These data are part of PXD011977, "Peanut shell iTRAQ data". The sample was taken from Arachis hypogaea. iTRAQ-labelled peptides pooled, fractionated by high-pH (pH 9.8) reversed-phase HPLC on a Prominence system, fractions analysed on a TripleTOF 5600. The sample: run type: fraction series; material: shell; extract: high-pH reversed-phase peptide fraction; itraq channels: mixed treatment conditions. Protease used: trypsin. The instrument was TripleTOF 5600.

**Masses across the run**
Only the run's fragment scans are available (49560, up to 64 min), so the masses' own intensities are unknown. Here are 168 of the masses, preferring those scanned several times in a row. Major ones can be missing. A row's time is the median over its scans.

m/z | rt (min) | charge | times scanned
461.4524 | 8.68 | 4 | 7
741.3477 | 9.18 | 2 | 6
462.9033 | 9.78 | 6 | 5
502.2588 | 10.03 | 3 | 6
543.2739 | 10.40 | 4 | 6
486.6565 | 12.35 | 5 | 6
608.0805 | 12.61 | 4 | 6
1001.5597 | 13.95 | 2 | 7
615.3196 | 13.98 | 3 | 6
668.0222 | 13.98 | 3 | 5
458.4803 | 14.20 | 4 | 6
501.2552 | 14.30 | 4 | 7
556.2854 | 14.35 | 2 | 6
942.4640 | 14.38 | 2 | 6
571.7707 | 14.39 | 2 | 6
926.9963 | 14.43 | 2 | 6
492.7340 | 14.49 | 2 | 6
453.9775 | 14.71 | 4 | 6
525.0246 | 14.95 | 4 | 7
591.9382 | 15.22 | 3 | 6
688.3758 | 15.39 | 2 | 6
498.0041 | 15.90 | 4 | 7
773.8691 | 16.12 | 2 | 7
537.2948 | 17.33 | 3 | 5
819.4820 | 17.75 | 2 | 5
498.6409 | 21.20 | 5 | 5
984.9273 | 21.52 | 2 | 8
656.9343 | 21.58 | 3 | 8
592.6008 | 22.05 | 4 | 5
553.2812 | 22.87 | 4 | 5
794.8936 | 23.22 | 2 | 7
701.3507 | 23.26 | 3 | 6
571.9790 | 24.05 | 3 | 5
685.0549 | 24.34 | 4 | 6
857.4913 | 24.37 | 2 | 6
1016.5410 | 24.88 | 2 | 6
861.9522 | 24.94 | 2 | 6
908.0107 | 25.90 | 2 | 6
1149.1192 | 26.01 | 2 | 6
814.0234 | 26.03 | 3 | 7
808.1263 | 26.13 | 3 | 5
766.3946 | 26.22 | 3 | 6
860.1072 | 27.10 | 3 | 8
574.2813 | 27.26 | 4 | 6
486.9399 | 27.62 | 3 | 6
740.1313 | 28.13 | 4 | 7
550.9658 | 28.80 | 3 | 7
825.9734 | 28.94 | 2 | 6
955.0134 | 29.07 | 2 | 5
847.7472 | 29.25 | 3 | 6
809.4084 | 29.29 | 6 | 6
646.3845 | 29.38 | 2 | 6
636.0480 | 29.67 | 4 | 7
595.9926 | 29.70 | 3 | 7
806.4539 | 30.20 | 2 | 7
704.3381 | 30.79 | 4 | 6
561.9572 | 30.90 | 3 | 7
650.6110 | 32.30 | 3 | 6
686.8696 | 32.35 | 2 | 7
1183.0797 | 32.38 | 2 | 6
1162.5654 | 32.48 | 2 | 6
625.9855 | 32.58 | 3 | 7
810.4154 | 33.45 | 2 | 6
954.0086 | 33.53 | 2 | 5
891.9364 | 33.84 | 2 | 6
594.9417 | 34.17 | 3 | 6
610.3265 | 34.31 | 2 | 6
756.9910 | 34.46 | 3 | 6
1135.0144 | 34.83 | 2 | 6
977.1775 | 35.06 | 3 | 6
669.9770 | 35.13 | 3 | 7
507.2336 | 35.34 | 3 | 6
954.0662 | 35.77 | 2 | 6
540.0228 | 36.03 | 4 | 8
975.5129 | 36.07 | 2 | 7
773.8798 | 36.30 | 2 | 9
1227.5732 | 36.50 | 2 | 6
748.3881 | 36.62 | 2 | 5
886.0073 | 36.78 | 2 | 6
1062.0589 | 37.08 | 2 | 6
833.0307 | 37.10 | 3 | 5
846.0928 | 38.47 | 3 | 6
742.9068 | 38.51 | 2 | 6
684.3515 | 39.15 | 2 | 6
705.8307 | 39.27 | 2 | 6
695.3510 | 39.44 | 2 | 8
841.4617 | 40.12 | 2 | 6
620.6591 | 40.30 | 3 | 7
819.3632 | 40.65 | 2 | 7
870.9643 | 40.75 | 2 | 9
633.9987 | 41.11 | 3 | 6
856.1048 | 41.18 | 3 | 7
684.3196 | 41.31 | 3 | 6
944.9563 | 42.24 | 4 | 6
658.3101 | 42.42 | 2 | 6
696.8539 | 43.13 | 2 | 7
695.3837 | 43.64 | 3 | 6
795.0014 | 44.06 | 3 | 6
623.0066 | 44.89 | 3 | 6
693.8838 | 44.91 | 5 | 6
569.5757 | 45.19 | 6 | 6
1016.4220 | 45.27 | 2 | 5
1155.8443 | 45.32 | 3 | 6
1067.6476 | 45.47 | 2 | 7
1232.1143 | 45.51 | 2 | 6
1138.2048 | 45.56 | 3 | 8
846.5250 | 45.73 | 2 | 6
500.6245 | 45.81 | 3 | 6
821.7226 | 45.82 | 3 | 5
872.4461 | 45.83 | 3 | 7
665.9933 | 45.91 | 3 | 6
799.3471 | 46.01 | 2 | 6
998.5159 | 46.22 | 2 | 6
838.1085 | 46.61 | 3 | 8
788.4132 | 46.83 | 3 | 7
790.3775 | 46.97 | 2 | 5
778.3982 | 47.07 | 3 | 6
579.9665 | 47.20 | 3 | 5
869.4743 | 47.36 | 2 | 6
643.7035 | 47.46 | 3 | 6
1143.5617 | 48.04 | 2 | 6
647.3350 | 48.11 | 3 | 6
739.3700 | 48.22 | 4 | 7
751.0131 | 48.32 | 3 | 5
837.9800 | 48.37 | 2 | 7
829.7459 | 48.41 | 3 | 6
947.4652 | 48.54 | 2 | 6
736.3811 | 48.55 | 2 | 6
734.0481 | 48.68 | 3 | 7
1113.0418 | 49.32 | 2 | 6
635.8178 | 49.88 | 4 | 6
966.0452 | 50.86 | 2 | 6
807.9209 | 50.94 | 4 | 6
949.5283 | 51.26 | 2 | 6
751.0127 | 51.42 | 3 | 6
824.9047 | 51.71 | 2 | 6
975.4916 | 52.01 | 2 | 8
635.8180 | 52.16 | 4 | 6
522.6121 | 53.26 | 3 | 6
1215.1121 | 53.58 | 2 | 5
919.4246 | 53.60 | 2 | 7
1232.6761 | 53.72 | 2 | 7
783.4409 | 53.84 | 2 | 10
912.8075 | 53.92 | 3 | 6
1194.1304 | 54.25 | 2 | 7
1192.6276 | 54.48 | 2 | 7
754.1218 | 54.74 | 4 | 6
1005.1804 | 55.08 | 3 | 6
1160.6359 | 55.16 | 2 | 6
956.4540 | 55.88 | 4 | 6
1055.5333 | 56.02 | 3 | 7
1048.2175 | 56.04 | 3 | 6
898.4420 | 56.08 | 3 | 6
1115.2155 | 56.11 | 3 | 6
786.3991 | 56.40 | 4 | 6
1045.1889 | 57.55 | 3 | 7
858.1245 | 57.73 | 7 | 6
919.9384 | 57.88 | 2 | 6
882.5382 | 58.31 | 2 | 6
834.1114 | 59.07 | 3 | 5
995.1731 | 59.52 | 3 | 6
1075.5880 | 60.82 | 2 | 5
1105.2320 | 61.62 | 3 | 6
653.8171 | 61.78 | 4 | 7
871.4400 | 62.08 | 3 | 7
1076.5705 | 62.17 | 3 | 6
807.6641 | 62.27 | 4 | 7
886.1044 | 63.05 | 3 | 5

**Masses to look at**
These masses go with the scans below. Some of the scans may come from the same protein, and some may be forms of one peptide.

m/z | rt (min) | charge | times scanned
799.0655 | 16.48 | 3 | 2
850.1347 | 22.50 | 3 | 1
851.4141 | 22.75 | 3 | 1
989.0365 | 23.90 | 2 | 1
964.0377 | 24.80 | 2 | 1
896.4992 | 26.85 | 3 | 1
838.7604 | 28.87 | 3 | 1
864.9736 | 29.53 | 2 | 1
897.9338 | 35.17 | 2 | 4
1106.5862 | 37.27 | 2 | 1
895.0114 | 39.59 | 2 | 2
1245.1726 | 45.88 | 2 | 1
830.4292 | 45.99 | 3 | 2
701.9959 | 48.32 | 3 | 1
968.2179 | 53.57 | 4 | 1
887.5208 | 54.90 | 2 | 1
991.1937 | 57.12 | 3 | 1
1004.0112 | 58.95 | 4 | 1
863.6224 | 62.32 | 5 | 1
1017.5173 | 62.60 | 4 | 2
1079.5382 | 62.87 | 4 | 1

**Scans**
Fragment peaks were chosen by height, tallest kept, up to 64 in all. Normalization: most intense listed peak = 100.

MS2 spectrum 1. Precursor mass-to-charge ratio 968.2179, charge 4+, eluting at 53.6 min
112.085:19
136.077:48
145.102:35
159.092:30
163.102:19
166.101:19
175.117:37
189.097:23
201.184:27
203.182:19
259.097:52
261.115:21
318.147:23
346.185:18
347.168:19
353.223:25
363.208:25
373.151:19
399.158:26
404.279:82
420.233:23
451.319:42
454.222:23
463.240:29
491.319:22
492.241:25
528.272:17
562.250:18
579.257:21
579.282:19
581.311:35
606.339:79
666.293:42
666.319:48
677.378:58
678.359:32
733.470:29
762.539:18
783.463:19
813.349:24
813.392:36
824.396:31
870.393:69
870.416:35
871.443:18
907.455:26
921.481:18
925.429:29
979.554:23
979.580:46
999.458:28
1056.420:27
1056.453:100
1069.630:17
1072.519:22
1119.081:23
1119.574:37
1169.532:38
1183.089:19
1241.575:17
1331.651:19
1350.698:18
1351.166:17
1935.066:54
First choice: (+304.21)-VSDAM(+15.99)TFSTAWDPVRPGIIYTALGEGFSSESTR at M+1
Posterior probability: 99%
Protein: Dipeptidylpeptidase IV N-terminal domain-containing protein (Ahy_A08g038268, A0A445BT13)
Assigned peaks: 112.085 = immonium R-NH3 | 136.077 = immonium Y | 159.092 = immonium W | 175.117 = y1 | 346.185 = y3-NH3 | 353.223 = internal PVR | 363.208 = y3 | 373.151 = internal AWD | 404.279 = b1 | 491.319 = b2 | 492.241 = y4 | 562.250 = y5-NH3 | 579.282 = y5 | 606.339 = b3 | 666.293 = y6 | 677.378 = b4 | 813.392 = y7 | 824.396 = b5 | 870.393 = y8 | 870.416 = y24^3+ | 907.455 = b6-H2O | 925.429 = b6 | 999.458 = y9 | 1056.453 = y10 | 1072.519 = b7 | 1119.081 = y21^2+ | 1119.574 = y21^2+ 13C | 1169.532 = y11 | 1183.089 = b19^2+ | 1331.651 = b10 | 1350.698 = b22^2+

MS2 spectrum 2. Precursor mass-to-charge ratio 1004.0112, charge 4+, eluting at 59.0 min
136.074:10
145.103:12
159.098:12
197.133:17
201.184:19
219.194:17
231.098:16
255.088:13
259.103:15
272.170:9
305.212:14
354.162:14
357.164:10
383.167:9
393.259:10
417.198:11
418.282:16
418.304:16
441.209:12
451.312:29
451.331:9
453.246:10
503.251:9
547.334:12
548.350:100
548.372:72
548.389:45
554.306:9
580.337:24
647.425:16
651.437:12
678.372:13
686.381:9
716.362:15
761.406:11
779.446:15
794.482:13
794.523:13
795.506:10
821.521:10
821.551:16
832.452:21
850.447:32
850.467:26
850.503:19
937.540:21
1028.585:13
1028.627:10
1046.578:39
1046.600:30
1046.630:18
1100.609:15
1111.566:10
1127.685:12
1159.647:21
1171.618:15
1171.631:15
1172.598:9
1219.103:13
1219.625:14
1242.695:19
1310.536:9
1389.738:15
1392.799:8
First choice: (+304.21)-IEMTAPVITEVSPSDGPFC(+57.02)ESSFVVSFFVPK(+304.21) at M+1
Posterior probability: 99%
Protein: Heme-binding protein (Ahy_B03g066290, A0A445A3M9)
Assigned peaks: 305.212 = cleaved tag | 417.198 = internal TEVS | 418.304 = b1 | 451.312 = y1 | 547.334 = b2 | 548.372 = y2 | 647.425 = y3 | 678.372 = b3 | 761.406 = b4-H2O | 779.446 = b4 | 794.523 = y4 | 832.452 = b5-H2O | 850.467 = b5 | 1028.585 = b7-H2O | 1028.627 = y6 | 1046.578 = b7 | 1127.685 = y7 | 1159.647 = b8 | 1219.103 = y19^2+ | 1219.625 = y19^2+ 13C | 1242.695 = b9-H2O | 1389.738 = b10

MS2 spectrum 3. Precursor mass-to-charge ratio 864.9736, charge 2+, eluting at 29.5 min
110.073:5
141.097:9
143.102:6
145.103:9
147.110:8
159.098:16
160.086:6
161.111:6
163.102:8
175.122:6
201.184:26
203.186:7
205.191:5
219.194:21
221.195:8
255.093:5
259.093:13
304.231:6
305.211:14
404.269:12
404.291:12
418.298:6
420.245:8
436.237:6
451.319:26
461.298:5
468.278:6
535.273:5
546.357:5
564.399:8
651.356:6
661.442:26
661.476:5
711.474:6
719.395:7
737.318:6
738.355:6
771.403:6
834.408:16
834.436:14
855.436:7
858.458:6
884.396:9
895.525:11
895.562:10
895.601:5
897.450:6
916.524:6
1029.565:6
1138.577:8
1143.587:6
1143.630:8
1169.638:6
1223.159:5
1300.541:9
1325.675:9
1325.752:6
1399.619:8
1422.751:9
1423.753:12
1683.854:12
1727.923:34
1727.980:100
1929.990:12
First choice: (+304.21)-VWEDPSFIK(+304.21)
Posterior probability: 90%
Protein: beta-galactosidase (Ahy_B08g090863, A0A444Y0S2)
Assigned peaks: 305.211 = cleaved tag | 404.291 = b1 | 451.319 = y1 | 564.399 = y2 | 711.474 = y3 | 719.395 = b3 | 834.436 = b4 | 895.562 = y5 | 1325.675 = y8

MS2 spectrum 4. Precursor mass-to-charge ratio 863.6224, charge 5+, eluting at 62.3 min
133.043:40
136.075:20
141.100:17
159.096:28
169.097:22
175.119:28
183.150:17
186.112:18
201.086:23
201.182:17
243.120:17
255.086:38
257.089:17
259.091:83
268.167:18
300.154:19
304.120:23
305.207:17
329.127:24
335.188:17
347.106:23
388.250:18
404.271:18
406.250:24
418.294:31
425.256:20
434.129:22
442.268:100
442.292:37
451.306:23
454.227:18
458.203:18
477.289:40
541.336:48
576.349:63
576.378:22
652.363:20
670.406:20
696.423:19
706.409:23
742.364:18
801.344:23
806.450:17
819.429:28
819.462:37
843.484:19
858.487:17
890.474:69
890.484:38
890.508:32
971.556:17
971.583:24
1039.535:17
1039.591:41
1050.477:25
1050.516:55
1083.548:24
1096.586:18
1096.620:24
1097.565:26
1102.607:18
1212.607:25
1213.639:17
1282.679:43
First choice: (+304.21)-TAVENAC(+57.02)PAVVSC(+57.02)ADIVALAAEVSSELAN(+0.98)GPSWQVPLGR
Posterior probability: 75%
Protein: peroxidase (Ahy_A04g020868, A0A445DIV1), if the peptide is right
Assigned peaks: 133.043 = immonium C(cam) | 175.119 = y1 | 268.167 = internal PAV | 300.154 = internal AVE | 305.207 = cleaved tag | 329.127 = internal AC(+57.02)P | 347.106 = internal C(+57.02)AD | 406.250 = b1 | 425.256 = y4-NH3 | 434.129 = internal SC(+57.02)AD | 442.268 = y4 | 477.289 = b2 | 541.336 = y5 | 576.378 = b3 | 652.363 = y6-NH3 | 819.462 = b5 | 890.474 = y17-H2O^2+ | 890.484 = b6 | 1039.591 = y9 | 1050.516 = b7 | 1096.586 = y10 | 1282.679 = y12

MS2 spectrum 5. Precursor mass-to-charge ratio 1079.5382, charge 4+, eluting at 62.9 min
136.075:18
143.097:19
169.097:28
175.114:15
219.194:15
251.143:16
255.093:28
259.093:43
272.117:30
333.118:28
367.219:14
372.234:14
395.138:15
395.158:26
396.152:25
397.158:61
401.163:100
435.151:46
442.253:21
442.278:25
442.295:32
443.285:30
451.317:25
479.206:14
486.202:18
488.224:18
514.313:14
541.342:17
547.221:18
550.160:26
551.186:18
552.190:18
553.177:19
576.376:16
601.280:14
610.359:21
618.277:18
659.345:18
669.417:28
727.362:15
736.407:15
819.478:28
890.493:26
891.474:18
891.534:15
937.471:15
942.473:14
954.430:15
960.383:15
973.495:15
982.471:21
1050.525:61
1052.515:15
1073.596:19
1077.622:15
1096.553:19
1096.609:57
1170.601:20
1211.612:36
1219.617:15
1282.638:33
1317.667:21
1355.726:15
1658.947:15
First choice: (+304.21)-TAVENAC(+57.02)PAVVSC(+57.02)ADIVALAAEVSSELAN(+0.98)GPSWQVPLGR at M+1
Posterior probability: 90%
Protein: peroxidase (Ahy_A04g020868, A0A445DIV1)
Assigned peaks: 175.114 = y1 | 442.278 = y4 | 541.342 = y5 | 576.376 = b3 | 669.417 = y6 | 819.478 = b5 | 890.493 = b6 | 1050.525 = b7 | 1096.609 = y10 | 1211.612 = y11 | 1282.638 = y12 | 1317.667 = b10

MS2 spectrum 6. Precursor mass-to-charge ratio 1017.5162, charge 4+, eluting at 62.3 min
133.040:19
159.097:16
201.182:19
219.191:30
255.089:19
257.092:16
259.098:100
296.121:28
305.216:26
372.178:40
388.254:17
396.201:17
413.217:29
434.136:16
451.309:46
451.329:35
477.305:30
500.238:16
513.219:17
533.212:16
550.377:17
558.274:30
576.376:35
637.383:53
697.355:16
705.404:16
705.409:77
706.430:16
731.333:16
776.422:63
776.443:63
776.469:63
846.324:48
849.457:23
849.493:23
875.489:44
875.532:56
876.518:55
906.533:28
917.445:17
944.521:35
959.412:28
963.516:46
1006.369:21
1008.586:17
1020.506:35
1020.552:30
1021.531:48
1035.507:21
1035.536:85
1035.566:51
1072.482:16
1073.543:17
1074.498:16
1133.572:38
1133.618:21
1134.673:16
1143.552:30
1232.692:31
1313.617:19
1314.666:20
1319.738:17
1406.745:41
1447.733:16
First choice: (+304.21)-TAVEAVC(+57.02)PNTVSC(+57.02)ADILALGAEISSVLGGGPDWK(+304.21) at M+1
Posterior probability: 55%
Alternative assignments: (+304.21)-TAVEAVC(+57.02)PN(+0.98)TVSC(+57.02)ADILALAAEIASVLGGGPDWK(+304.21) at M+2 (confidence 20%); (+304.21)-TAVEAVC(+57.02)PNTVSC(+57.02)ADILALAAEIASVLGGGPDWK(+304.21) at M+3 (confidence 15%)
Assigned peaks under the best match: 133.040 = immonium C(cam) | 305.216 = cleaved tag | 434.136 = internal SC(+57.02)AD | 451.309 = y1 | 477.305 = b2 | 576.376 = b3 | 637.383 = y2 | 705.409 = b4 | 776.443 = b5 | 849.493 = y4 | 875.532 = b6 | 906.533 = y5 | 963.516 = y6 | 1020.552 = y7 | 1035.536 = b7 | 1133.618 = y8 | 1232.692 = y9 | 1319.738 = y10 | 1406.745 = y11

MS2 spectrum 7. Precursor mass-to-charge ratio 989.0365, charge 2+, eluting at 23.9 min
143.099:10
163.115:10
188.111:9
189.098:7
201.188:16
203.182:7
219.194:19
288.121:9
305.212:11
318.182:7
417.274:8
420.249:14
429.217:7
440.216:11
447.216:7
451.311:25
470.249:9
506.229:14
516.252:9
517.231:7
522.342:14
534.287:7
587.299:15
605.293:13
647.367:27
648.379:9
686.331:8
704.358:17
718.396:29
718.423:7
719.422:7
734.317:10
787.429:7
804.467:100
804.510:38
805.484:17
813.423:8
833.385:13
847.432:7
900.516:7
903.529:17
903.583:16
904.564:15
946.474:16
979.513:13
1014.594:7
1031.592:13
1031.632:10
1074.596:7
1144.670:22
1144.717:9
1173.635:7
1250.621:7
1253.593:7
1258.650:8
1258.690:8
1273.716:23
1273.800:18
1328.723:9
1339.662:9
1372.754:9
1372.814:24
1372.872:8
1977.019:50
First choice: VASEAFVEIQVPQQK(+304.21)
Posterior probability: 99%
Protein: TauD/TfdA-like domain-containing protein (Ahy_B08g094426, A0A444Y958)
Assigned peaks: 288.121 = internal ASE | 305.212 = cleaved tag | 318.182 = internal AFV | 440.216 = b5-H2O | 447.216 = internal EAFV | 451.311 = y1 | 587.299 = b6-H2O | 605.293 = b6 | 686.331 = b7-H2O | 704.358 = b7 | 787.429 = y11-NH3^2+ | 804.467 = y4 | 805.484 = y4 13C | 833.385 = b8 | 903.583 = y5 | 946.474 = b9 | 1014.594 = y6-NH3 | 1031.632 = y6 | 1144.717 = y7 | 1173.635 = b11 | 1253.593 = b12-NH3 | 1273.716 = y8 | 1372.814 = y9

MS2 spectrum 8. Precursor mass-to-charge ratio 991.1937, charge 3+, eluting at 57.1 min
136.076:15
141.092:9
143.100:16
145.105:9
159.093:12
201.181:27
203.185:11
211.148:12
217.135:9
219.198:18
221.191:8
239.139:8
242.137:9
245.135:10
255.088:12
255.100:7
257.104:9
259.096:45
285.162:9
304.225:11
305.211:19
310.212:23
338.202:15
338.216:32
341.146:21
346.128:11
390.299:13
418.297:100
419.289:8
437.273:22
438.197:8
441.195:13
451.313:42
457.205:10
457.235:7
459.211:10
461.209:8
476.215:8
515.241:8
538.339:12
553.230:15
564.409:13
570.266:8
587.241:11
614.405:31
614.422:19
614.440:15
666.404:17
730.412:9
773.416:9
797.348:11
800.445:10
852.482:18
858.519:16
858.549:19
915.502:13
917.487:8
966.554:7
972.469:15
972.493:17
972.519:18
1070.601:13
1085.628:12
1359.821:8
First choice: (+304.21)-IPVPFPDPAGDYTVLIGDWYK(+304.21)
Posterior probability: 99%
Protein: L-ascorbate oxidase (Ahy_A06g026167, A0A445CJK2)
Assigned peaks: 136.076 = immonium Y | 159.093 = immonium W | 305.211 = cleaved tag | 341.146 = internal DPAG | 390.299 = a1 | 418.297 = b1 | 438.197 = internal PDPAG | 451.313 = y1 | 457.205 = internal PFPD | 553.230 = internal PDPAGD | 614.405 = y2 | 614.422 = b3 | 800.445 = y3 | 858.549 = b5 | 915.502 = y4 | 972.519 = y5 | 1070.601 = b7 | 1085.628 = y6

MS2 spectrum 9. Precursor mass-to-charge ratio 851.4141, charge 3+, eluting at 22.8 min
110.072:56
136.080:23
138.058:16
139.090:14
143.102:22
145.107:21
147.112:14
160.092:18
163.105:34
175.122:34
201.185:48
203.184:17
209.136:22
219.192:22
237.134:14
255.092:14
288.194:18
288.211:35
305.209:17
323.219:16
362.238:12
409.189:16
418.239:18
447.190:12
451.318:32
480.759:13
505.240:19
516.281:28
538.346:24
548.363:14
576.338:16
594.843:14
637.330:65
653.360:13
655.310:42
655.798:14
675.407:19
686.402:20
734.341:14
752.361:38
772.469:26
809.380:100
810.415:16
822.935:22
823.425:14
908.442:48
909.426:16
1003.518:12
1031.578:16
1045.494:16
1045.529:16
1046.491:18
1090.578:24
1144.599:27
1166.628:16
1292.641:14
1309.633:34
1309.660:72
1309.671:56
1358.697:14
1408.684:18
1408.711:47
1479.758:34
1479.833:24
First choice: (+304.21)-RIEC(+57.02)PAYDVVHVGN(+0.98)GYEIR
Posterior probability: 98%
Protein: Heme-binding protein (Ahy_B03g066290, A0A445A3M9)
Assigned peaks: 110.072 = immonium H | 175.122 = y1 | 209.136 = internal VH-CO | 237.134 = internal VH | 288.211 = y2 | 305.209 = cleaved tag | 409.189 = internal HVGN(+0.98) | 447.190 = internal PAYD | 480.759 = b5^2+ | 516.281 = b6^2+ | 637.330 = y5 | 655.310 = b8^2+ | 686.402 = b3-NH3 | 734.341 = y6-H2O | 752.361 = y6 | 809.380 = y7 | 822.935 = b11^2+ | 823.425 = b11^2+ 13C | 908.442 = y8 | 1031.578 = b6 | 1045.494 = y9 | 1046.491 = y18^2+ | 1144.599 = y10 | 1292.641 = b8-NH3 | 1309.660 = b8 | 1358.697 = y12 | 1408.711 = b9

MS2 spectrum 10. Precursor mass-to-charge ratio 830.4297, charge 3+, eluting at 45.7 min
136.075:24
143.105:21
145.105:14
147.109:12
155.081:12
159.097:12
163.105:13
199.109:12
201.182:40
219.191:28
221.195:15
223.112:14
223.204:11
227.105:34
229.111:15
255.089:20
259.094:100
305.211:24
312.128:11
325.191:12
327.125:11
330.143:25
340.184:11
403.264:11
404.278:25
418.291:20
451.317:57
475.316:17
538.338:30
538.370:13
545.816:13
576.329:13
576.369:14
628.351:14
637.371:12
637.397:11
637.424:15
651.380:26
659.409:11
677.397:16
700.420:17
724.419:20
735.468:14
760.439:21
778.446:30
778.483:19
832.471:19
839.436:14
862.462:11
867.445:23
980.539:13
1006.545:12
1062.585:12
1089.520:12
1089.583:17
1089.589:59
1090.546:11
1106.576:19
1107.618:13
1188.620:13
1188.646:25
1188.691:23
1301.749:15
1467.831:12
First choice: (+304.21)-VATTTPMTPELFMQWK(+304.21)
Posterior probability: 99%
Protein: C3H1-type domain-containing protein (Ahy_A06g025934, A0A444YNC3)
Assigned peaks: 305.211 = cleaved tag | 330.143 = internal TPM | 340.184 = internal PEL | 404.278 = b1 | 451.317 = y1 | 475.316 = b2 | 576.369 = b3 | 637.397 = y2 | 659.409 = b4-H2O | 677.397 = b4 | 760.439 = b5-H2O | 778.446 = b5 | 1006.545 = b7 | 1089.589 = b8-H2O | 1107.618 = b8

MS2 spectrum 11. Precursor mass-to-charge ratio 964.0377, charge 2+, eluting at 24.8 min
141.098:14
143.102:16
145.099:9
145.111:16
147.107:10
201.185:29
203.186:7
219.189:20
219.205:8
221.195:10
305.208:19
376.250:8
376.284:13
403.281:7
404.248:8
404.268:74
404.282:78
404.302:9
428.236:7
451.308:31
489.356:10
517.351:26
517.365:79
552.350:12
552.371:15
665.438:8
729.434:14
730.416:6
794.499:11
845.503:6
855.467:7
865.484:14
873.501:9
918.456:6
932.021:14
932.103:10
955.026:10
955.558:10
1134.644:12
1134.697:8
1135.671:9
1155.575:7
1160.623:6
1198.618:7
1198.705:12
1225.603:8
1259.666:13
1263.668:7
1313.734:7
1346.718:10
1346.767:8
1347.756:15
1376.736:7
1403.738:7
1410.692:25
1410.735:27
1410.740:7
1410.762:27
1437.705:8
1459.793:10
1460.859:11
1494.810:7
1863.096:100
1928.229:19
First choice: (+304.21)-VLPDGSLM(+15.99)EITK(+304.21)
Posterior probability: 99%
Protein: Enoyl-[acyl-carrier-protein] reductase [NADH], chloroplastic (ENR1-3, D8KXZ8)
Assigned peaks: 305.208 = cleaved tag | 376.284 = a1 | 404.282 = b1 | 451.308 = y1 | 489.356 = a2 | 517.365 = b2 | 552.371 = y2 | 665.438 = y3 | 729.434 = b4 | 794.499 = y4 | 845.503 = a6 | 855.467 = b6-H2O | 873.501 = b6 | 955.026 = precursor-H2O^2+ | 955.558 = precursor-NH3^2+ | 1198.705 = y8 | 1313.734 = y9 | 1346.767 = y10-CH4SO | 1410.740 = y10

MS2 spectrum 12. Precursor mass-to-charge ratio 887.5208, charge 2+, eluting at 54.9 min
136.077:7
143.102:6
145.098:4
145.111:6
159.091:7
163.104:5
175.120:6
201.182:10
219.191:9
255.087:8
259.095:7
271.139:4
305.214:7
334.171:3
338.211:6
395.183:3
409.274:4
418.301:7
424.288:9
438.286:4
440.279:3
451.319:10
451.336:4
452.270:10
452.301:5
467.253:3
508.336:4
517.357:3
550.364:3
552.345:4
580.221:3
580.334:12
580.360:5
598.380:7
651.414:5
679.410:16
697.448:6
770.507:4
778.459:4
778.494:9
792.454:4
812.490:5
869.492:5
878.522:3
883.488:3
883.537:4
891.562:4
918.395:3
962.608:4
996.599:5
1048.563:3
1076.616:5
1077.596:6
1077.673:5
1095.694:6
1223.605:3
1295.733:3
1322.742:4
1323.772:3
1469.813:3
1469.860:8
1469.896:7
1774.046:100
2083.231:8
First choice: (+304.21)-FQVVLADVFK(+304.21)
Posterior probability: 99%
Protein: glutathione transferase (Ahy_A02g008025, A0A445EE69)
Assigned peaks: 305.214 = cleaved tag | 424.288 = a1 | 451.319 = y1 | 452.270 = b1 | 552.345 = a2 | 580.334 = b2 | 598.380 = y2 | 651.414 = a3 | 679.410 = b3 | 697.448 = y3 | 778.459 = b4 | 812.490 = y4 | 878.522 = precursor-H2O^2+ | 883.537 = y5 | 891.562 = b5 | 962.608 = b6 | 996.599 = y6 | 1077.596 = b7 | 1077.673 = y7-H2O | 1095.694 = y7 | 1323.772 = b9

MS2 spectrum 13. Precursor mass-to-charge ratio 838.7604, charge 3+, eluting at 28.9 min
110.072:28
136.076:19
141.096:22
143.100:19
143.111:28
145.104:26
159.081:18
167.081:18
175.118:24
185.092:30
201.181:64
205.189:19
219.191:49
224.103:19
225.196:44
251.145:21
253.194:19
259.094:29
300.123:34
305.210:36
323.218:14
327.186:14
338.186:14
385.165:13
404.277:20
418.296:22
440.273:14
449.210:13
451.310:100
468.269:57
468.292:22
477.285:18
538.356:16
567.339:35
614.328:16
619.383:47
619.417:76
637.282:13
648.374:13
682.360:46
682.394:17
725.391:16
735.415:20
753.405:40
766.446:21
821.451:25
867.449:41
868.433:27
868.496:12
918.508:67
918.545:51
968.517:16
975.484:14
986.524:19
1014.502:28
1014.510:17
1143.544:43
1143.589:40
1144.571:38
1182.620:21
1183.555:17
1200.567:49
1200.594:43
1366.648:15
First choice: (+304.21)-YVDANFEGPSLVPSDPAK(+304.21)
Posterior probability: 99%
Protein: glutathione transferase (Ahy_A02g008025, A0A445EE69)
Assigned peaks: 136.076 = immonium Y | 305.210 = cleaved tag | 440.273 = a1 | 451.310 = y1 | 468.269 = b1 | 567.339 = b2 | 619.417 = y3 | 682.360 = b3 | 753.405 = b4 | 821.451 = y5 | 867.449 = b5 | 918.508 = y6 | 986.524 = a6 | 1014.510 = b6 | 1143.544 = b7 | 1183.555 = b8-NH3 | 1200.594 = b8 | 1366.648 = b10-H2O

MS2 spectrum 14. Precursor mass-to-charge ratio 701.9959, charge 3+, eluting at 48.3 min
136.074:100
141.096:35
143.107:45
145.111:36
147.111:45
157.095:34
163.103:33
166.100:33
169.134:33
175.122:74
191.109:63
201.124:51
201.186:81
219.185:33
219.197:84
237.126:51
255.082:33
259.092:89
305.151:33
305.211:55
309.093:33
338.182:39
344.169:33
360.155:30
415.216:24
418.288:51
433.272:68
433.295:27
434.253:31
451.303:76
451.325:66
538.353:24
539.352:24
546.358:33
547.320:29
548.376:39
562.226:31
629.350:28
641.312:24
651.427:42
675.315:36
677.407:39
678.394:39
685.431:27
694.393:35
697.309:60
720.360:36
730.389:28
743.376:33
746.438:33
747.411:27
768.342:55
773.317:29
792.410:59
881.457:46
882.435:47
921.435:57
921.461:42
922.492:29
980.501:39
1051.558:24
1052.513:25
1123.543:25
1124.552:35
First choice: (+304.21)-QLMDEMAVIATEEYR at M+1
Posterior probability: 90%
Protein: phosphoenolpyruvate carboxylase (Ahy_A07g037253, A0A445CI83)
Assigned peaks: 136.074 = immonium Y | 175.122 = y1 | 305.211 = cleaved tag | 338.182 = y2 | 360.155 = internal LMD | 415.216 = internal IATE | 433.272 = b1 | 546.358 = b2 | 677.407 = b3 | 697.309 = y5 | 768.342 = y6 | 792.410 = b4 | 881.457 = y7 | 921.461 = b5 | 980.501 = y8 | 1051.558 = y9 | 1052.513 = b6 | 1123.543 = b7 | 1124.552 = b7 13C

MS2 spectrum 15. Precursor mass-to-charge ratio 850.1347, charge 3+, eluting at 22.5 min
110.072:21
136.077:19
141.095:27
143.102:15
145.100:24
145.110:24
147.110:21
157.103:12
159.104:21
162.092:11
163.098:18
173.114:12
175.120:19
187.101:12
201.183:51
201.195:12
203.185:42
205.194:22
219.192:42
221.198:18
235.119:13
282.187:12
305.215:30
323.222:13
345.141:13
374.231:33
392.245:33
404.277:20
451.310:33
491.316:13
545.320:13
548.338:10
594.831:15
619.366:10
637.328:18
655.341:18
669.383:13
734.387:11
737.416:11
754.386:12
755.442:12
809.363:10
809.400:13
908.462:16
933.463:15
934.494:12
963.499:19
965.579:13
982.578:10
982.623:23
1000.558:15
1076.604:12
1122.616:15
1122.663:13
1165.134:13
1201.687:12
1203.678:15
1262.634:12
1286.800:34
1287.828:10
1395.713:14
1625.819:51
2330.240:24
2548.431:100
First choice: (+304.21)-SVGADTQIADGERLPLAVK(+304.21)
Posterior probability: 99%
Protein: Coatomer subunit beta' (Ahy_B09g094791, A0A444XC74)
Assigned peaks: 305.215 = cleaved tag | 392.245 = b1 | 451.310 = y1 | 491.316 = b2 | 548.338 = b3 | 619.366 = b4 | 734.387 = b5 | 963.499 = b7 | 965.579 = y15^2+ | 1076.604 = b8 | 1262.634 = b10 | 1286.800 = y9 | 2548.431 = precursor

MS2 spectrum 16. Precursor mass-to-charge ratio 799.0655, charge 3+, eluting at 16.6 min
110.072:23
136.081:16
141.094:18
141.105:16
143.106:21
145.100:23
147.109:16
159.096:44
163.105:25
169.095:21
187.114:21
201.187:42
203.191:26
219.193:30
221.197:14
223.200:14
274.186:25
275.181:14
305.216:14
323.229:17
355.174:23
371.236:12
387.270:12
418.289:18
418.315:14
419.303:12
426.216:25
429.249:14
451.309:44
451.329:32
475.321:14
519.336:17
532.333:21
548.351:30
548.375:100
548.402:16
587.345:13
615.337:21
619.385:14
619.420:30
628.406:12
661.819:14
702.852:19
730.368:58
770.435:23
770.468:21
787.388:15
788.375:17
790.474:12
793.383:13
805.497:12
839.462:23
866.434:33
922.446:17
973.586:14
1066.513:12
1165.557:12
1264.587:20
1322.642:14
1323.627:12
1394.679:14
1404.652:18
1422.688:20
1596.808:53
First choice: (+304.21)-LTHNSYEDGTPAWAPK(+304.21)
Posterior probability: 99%
Protein: Dipeptidylpeptidase IV N-terminal domain-containing protein (Ahy_A08g038268, A0A445BT13)
Assigned peaks: 110.072 = immonium H | 305.216 = cleaved tag | 355.174 = internal PAW | 418.289 = b1 | 426.216 = internal PAWA | 429.249 = b5^2+ | 451.309 = y1 | 519.336 = b2 | 548.375 = y2 | 615.337 = y9-NH3^2+ | 619.420 = y3 | 628.406 = a3 | 702.852 = b10-H2O^2+ | 770.435 = b4 | 787.388 = b12-NH3^2+ | 793.383 = precursor-NH3^3+ | 805.497 = y4 | 839.462 = b5-H2O | 973.586 = y6 | 1264.587 = b8 | 1394.679 = a10 | 1404.652 = b10-H2O | 1422.688 = b10

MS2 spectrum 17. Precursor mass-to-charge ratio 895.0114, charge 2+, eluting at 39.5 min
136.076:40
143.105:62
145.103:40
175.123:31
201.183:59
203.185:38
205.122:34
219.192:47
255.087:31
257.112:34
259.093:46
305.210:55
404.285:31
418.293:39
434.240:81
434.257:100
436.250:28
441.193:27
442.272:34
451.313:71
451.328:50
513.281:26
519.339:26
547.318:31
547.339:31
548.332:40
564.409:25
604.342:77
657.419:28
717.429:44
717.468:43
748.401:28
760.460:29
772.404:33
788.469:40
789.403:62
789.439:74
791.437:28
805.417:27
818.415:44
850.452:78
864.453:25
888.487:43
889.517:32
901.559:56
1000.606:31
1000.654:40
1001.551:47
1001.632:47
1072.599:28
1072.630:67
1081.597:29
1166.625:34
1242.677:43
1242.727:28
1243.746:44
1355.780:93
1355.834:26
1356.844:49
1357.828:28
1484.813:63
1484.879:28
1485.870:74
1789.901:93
First choice: (+304.21)-ELGIAIVPYSPLGR
Posterior probability: 99%
Protein: NADP-dependent oxidoreductase domain-containing protein (Ahy_A06g027506, A0A445CNX1)
Assigned peaks: 136.076 = immonium Y | 175.123 = y1 | 305.210 = cleaved tag | 434.257 = b1 | 436.250 = y8-NH3^2+ | 442.272 = y4 | 519.339 = a2 | 547.339 = b2 | 604.342 = b3 | 717.429 = b4 | 772.404 = y7-NH3 | 788.469 = b5 | 789.439 = y7 | 888.487 = y8 | 901.559 = b6 | 1000.654 = b7 | 1001.551 = y9 | 1072.630 = y10 | 1242.727 = y12 | 1355.780 = y13

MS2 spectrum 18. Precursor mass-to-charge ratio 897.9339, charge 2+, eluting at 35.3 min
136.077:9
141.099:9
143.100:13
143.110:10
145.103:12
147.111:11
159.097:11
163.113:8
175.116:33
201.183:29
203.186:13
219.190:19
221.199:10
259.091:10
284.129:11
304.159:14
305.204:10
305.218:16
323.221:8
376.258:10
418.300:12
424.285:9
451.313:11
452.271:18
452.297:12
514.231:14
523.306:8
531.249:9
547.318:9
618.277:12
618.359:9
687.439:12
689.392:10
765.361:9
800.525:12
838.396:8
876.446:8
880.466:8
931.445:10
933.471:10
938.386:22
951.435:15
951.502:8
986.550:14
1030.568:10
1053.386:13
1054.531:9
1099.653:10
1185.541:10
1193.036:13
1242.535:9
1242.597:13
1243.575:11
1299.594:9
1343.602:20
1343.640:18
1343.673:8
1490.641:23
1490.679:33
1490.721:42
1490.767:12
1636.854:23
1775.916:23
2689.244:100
First choice: (+304.21)-FTGSFSVFSPSGDR
Posterior probability: 99%
Protein: Dipeptidylpeptidase IV N-terminal domain-containing protein (Ahy_A08g038268, A0A445BT13)
Assigned peaks: 175.116 = y1 | 424.285 = a1 | 452.271 = b1 | 514.231 = y5-NH3 | 531.249 = y5 | 618.277 = y6 | 765.361 = y7 | 931.445 = b6 | 933.471 = y9-H2O | 951.435 = y9 | 1030.568 = b7 | 1185.541 = y11 | 1242.597 = y12 | 1343.640 = y13 | 1343.673 = b10-H2O

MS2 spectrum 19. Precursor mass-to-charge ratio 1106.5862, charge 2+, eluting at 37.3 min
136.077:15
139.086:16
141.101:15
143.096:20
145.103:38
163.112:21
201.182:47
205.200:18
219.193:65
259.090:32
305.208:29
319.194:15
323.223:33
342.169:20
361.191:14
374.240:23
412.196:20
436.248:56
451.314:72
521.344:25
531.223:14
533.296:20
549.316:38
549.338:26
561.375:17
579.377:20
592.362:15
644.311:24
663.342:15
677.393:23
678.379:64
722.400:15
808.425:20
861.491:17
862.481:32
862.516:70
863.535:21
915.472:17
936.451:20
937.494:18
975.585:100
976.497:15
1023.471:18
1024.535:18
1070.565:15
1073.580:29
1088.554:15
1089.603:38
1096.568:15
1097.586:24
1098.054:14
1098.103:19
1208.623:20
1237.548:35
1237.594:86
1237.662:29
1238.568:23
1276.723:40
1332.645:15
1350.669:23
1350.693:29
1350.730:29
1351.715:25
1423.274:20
First choice: (+304.21)-MLEEESVDLPWQK(+304.21)
Posterior probability: 99%
Protein: TauD/TfdA-like domain-containing protein (Ahy_B08g094426, A0A444Y958)
Assigned peaks: 305.208 = cleaved tag | 412.196 = internal PWQ | 436.248 = b1 | 451.314 = y1 | 521.344 = a2 | 549.338 = b2 | 579.377 = y2 | 678.379 = b3 | 862.516 = y4 | 936.451 = b5 | 975.585 = y5 | 1023.471 = b6 | 1073.580 = y6-NH3 | 1097.586 = precursor-H2O^2+ | 1098.103 = precursor-NH3^2+ | 1237.594 = b8 | 1276.723 = y8 | 1332.645 = b9-H2O | 1350.669 = b9

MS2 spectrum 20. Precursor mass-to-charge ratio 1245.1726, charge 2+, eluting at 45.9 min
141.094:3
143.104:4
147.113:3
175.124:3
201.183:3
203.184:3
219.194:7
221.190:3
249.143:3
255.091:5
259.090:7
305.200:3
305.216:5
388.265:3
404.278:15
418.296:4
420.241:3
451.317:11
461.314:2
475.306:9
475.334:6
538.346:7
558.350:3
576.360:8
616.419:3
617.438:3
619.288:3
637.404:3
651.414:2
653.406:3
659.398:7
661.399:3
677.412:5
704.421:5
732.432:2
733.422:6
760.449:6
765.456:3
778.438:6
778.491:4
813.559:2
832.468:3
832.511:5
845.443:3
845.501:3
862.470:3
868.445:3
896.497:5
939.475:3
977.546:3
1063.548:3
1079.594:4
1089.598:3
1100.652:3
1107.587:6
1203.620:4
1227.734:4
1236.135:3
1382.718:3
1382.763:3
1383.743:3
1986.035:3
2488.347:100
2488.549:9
Same neutral mass as scan 10, at another charge and at about the same time. The peaks in common include that scan's b1, b2, b3, b4, b5, y1 and y2.
First choice: (+304.21)-VATTTPMTPELFMQWK(+304.21)
Posterior probability: 99%
Protein: C3H1-type domain-containing protein (Ahy_A06g025934, A0A444YNC3)
Assigned peaks: 305.216 = cleaved tag | 404.278 = b1 | 451.317 = y1 | 475.306 = b2 | 558.350 = b3-H2O | 576.360 = b3 | 637.404 = y2 | 659.398 = b4-H2O | 677.412 = b4 | 733.422 = y9-H2O^2+ | 760.449 = b5-H2O | 765.456 = y3 | 778.438 = b5 | 896.497 = y4 | 1079.594 = a8 | 1089.598 = b8-H2O | 1107.587 = b8 | 1236.135 = precursor-H2O^2+ | 1382.763 = y8

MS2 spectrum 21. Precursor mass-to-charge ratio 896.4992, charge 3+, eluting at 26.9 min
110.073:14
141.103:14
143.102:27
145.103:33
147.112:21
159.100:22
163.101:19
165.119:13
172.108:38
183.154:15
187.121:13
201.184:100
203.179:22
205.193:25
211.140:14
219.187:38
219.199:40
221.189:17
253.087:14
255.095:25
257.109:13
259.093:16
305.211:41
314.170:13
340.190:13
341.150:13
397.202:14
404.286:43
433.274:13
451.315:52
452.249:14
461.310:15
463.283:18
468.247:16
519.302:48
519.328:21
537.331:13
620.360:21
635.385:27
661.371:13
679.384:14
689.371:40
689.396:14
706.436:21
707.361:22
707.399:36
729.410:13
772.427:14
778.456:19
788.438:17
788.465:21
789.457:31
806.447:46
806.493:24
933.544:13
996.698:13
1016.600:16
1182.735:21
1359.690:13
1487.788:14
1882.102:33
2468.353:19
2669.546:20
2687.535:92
First choice: (+304.21)-VDTSVPIEQTMGELK(+304.21)K(+304.21)
Posterior probability: 99%
Protein: NADP-dependent oxidoreductase domain-containing protein (Ahy_A06g027506, A0A445CNX1)
Assigned peaks: 305.211 = cleaved tag | 340.190 = internal PIE | 404.286 = b1 | 451.315 = y1 | 468.247 = internal PIEQ | 519.302 = b2 | 620.360 = b3 | 679.384 = a4 | 689.371 = b4-H2O | 707.399 = b4 | 778.456 = a5 | 788.438 = b5-H2O | 806.447 = b5 | 996.698 = y3 | 1016.600 = b7 | 1182.735 = y5 | 1487.788 = b11-H2O | 1882.102 = y11 | 2687.535 = precursor

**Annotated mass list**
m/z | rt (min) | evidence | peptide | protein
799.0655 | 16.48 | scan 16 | (+304.21)-LTHNSYEDGTPAWAPK(+304.21) | Dipeptidylpeptidase IV N-terminal domain-containing protein (A0A445BT13)
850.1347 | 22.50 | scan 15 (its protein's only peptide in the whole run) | (+304.21)-SVGADTQIADGERLPLAVK(+304.21) | Coatomer subunit beta' (A0A444XC74) (rests on one peptide)
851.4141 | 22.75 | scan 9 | (+304.21)-RIEC(+57.02)PAYDVVHVGN(+0.98)GYEIR | Heme-binding protein (A0A445A3M9)
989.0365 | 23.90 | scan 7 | VASEAFVEIQVPQQK(+304.21) | TauD/TfdA-like domain-containing protein (A0A444Y958)
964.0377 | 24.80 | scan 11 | (+304.21)-VLPDGSLM(+15.99)EITK(+304.21) | ENR1-3
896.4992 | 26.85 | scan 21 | (+304.21)-VDTSVPIEQTMGELK(+304.21)K(+304.21) | NADP-dependent oxidoreductase domain-containing protein (A0A445CNX1)
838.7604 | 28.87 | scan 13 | (+304.21)-YVDANFEGPSLVPSDPAK(+304.21) | glutathione transferase (A0A445EE69)
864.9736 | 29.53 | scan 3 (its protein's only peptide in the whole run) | (+304.21)-VWEDPSFIK(+304.21) | beta-galactosidase (A0A444Y0S2) (rests on one peptide)
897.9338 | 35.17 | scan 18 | (+304.21)-FTGSFSVFSPSGDR | Dipeptidylpeptidase IV N-terminal domain-containing protein (A0A445BT13)
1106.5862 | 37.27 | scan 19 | (+304.21)-MLEEESVDLPWQK(+304.21) | TauD/TfdA-like domain-containing protein (A0A444Y958)
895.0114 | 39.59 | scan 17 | (+304.21)-ELGIAIVPYSPLGR | NADP-dependent oxidoreductase domain-containing protein (A0A445CNX1)
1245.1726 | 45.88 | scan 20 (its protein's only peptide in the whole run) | (+304.21)-VATTTPMTPELFMQWK(+304.21) | C3H1-type domain-containing protein (A0A444YNC3) (rests on one peptide)
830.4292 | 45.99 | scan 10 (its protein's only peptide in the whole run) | (+304.21)-VATTTPMTPELFMQWK(+304.21) | C3H1-type domain-containing protein (A0A444YNC3) (rests on one peptide)
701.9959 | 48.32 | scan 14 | (+304.21)-QLMDEMAVIATEEYR at M+1 | phosphoenolpyruvate carboxylase (A0A445CI83)
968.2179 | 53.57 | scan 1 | (+304.21)-VSDAM(+15.99)TFSTAWDPVRPGIIYTALGEGFSSESTR at M+1 | Dipeptidylpeptidase IV N-terminal domain-containing protein (A0A445BT13)
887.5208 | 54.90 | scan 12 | (+304.21)-FQVVLADVFK(+304.21) | glutathione transferase (A0A445EE69)
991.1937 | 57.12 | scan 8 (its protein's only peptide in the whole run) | (+304.21)-IPVPFPDPAGDYTVLIGDWYK(+304.21) | L-ascorbate oxidase (A0A445CJK2) (rests on one peptide)
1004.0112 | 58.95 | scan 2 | (+304.21)-IEMTAPVITEVSPSDGPFC(+57.02)ESSFVVSFFVPK(+304.21) at M+1 | Heme-binding protein (A0A445A3M9)
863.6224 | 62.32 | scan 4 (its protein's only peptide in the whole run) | (+304.21)-TAVENAC(+57.02)PAVVSC(+57.02)ADIVALAAEVSSELAN(+0.98)GPSWQVPLGR (uncertain) | peroxidase (A0A445DIV1), if the peptide is right (rests on one peptide)
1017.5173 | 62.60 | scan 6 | (+304.21)-TAVEAVC(+57.02)PNTVSC(+57.02)ADILALGAEISSVLGGGPDWK(+304.21) at M+1 (uncertain) | -
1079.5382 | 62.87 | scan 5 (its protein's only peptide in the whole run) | (+304.21)-TAVENAC(+57.02)PAVVSC(+57.02)ADIVALAAEVSSELAN(+0.98)GPSWQVPLGR at M+1 | peroxidase (A0A445DIV1) (rests on one peptide)

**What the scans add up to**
- Scans 1, 16 and 18: 3 peptides of Dipeptidylpeptidase IV N-terminal domain-containing protein (Ahy_A08g038268, A0A445BT13). These scans cover residues 406-419, 441-473 and 646-661 of its 703 residues.
- Scans 2 and 9: 2 peptides of Heme-binding protein (Ahy_B03g066290, A0A445A3M9). These scans cover residues 44-62 and 105-135 of its 234 residues.
- Scans 7 and 19: 2 peptides of TauD/TfdA-like domain-containing protein (Ahy_B08g094426, A0A444Y958). These scans cover residues 2-16 and 273-285 of its 315 residues.
- Scans 12 and 13: 2 peptides of glutathione transferase (Ahy_A02g008025, A0A445EE69). These scans cover residues 98-115 and 183-192 of its 237 residues.
- Scans 17 and 21: 2 peptides of NADP-dependent oxidoreductase domain-containing protein (Ahy_A06g027506, A0A445CNX1). These scans cover residues 137-152 and 1219-1232 of its 1361 residues.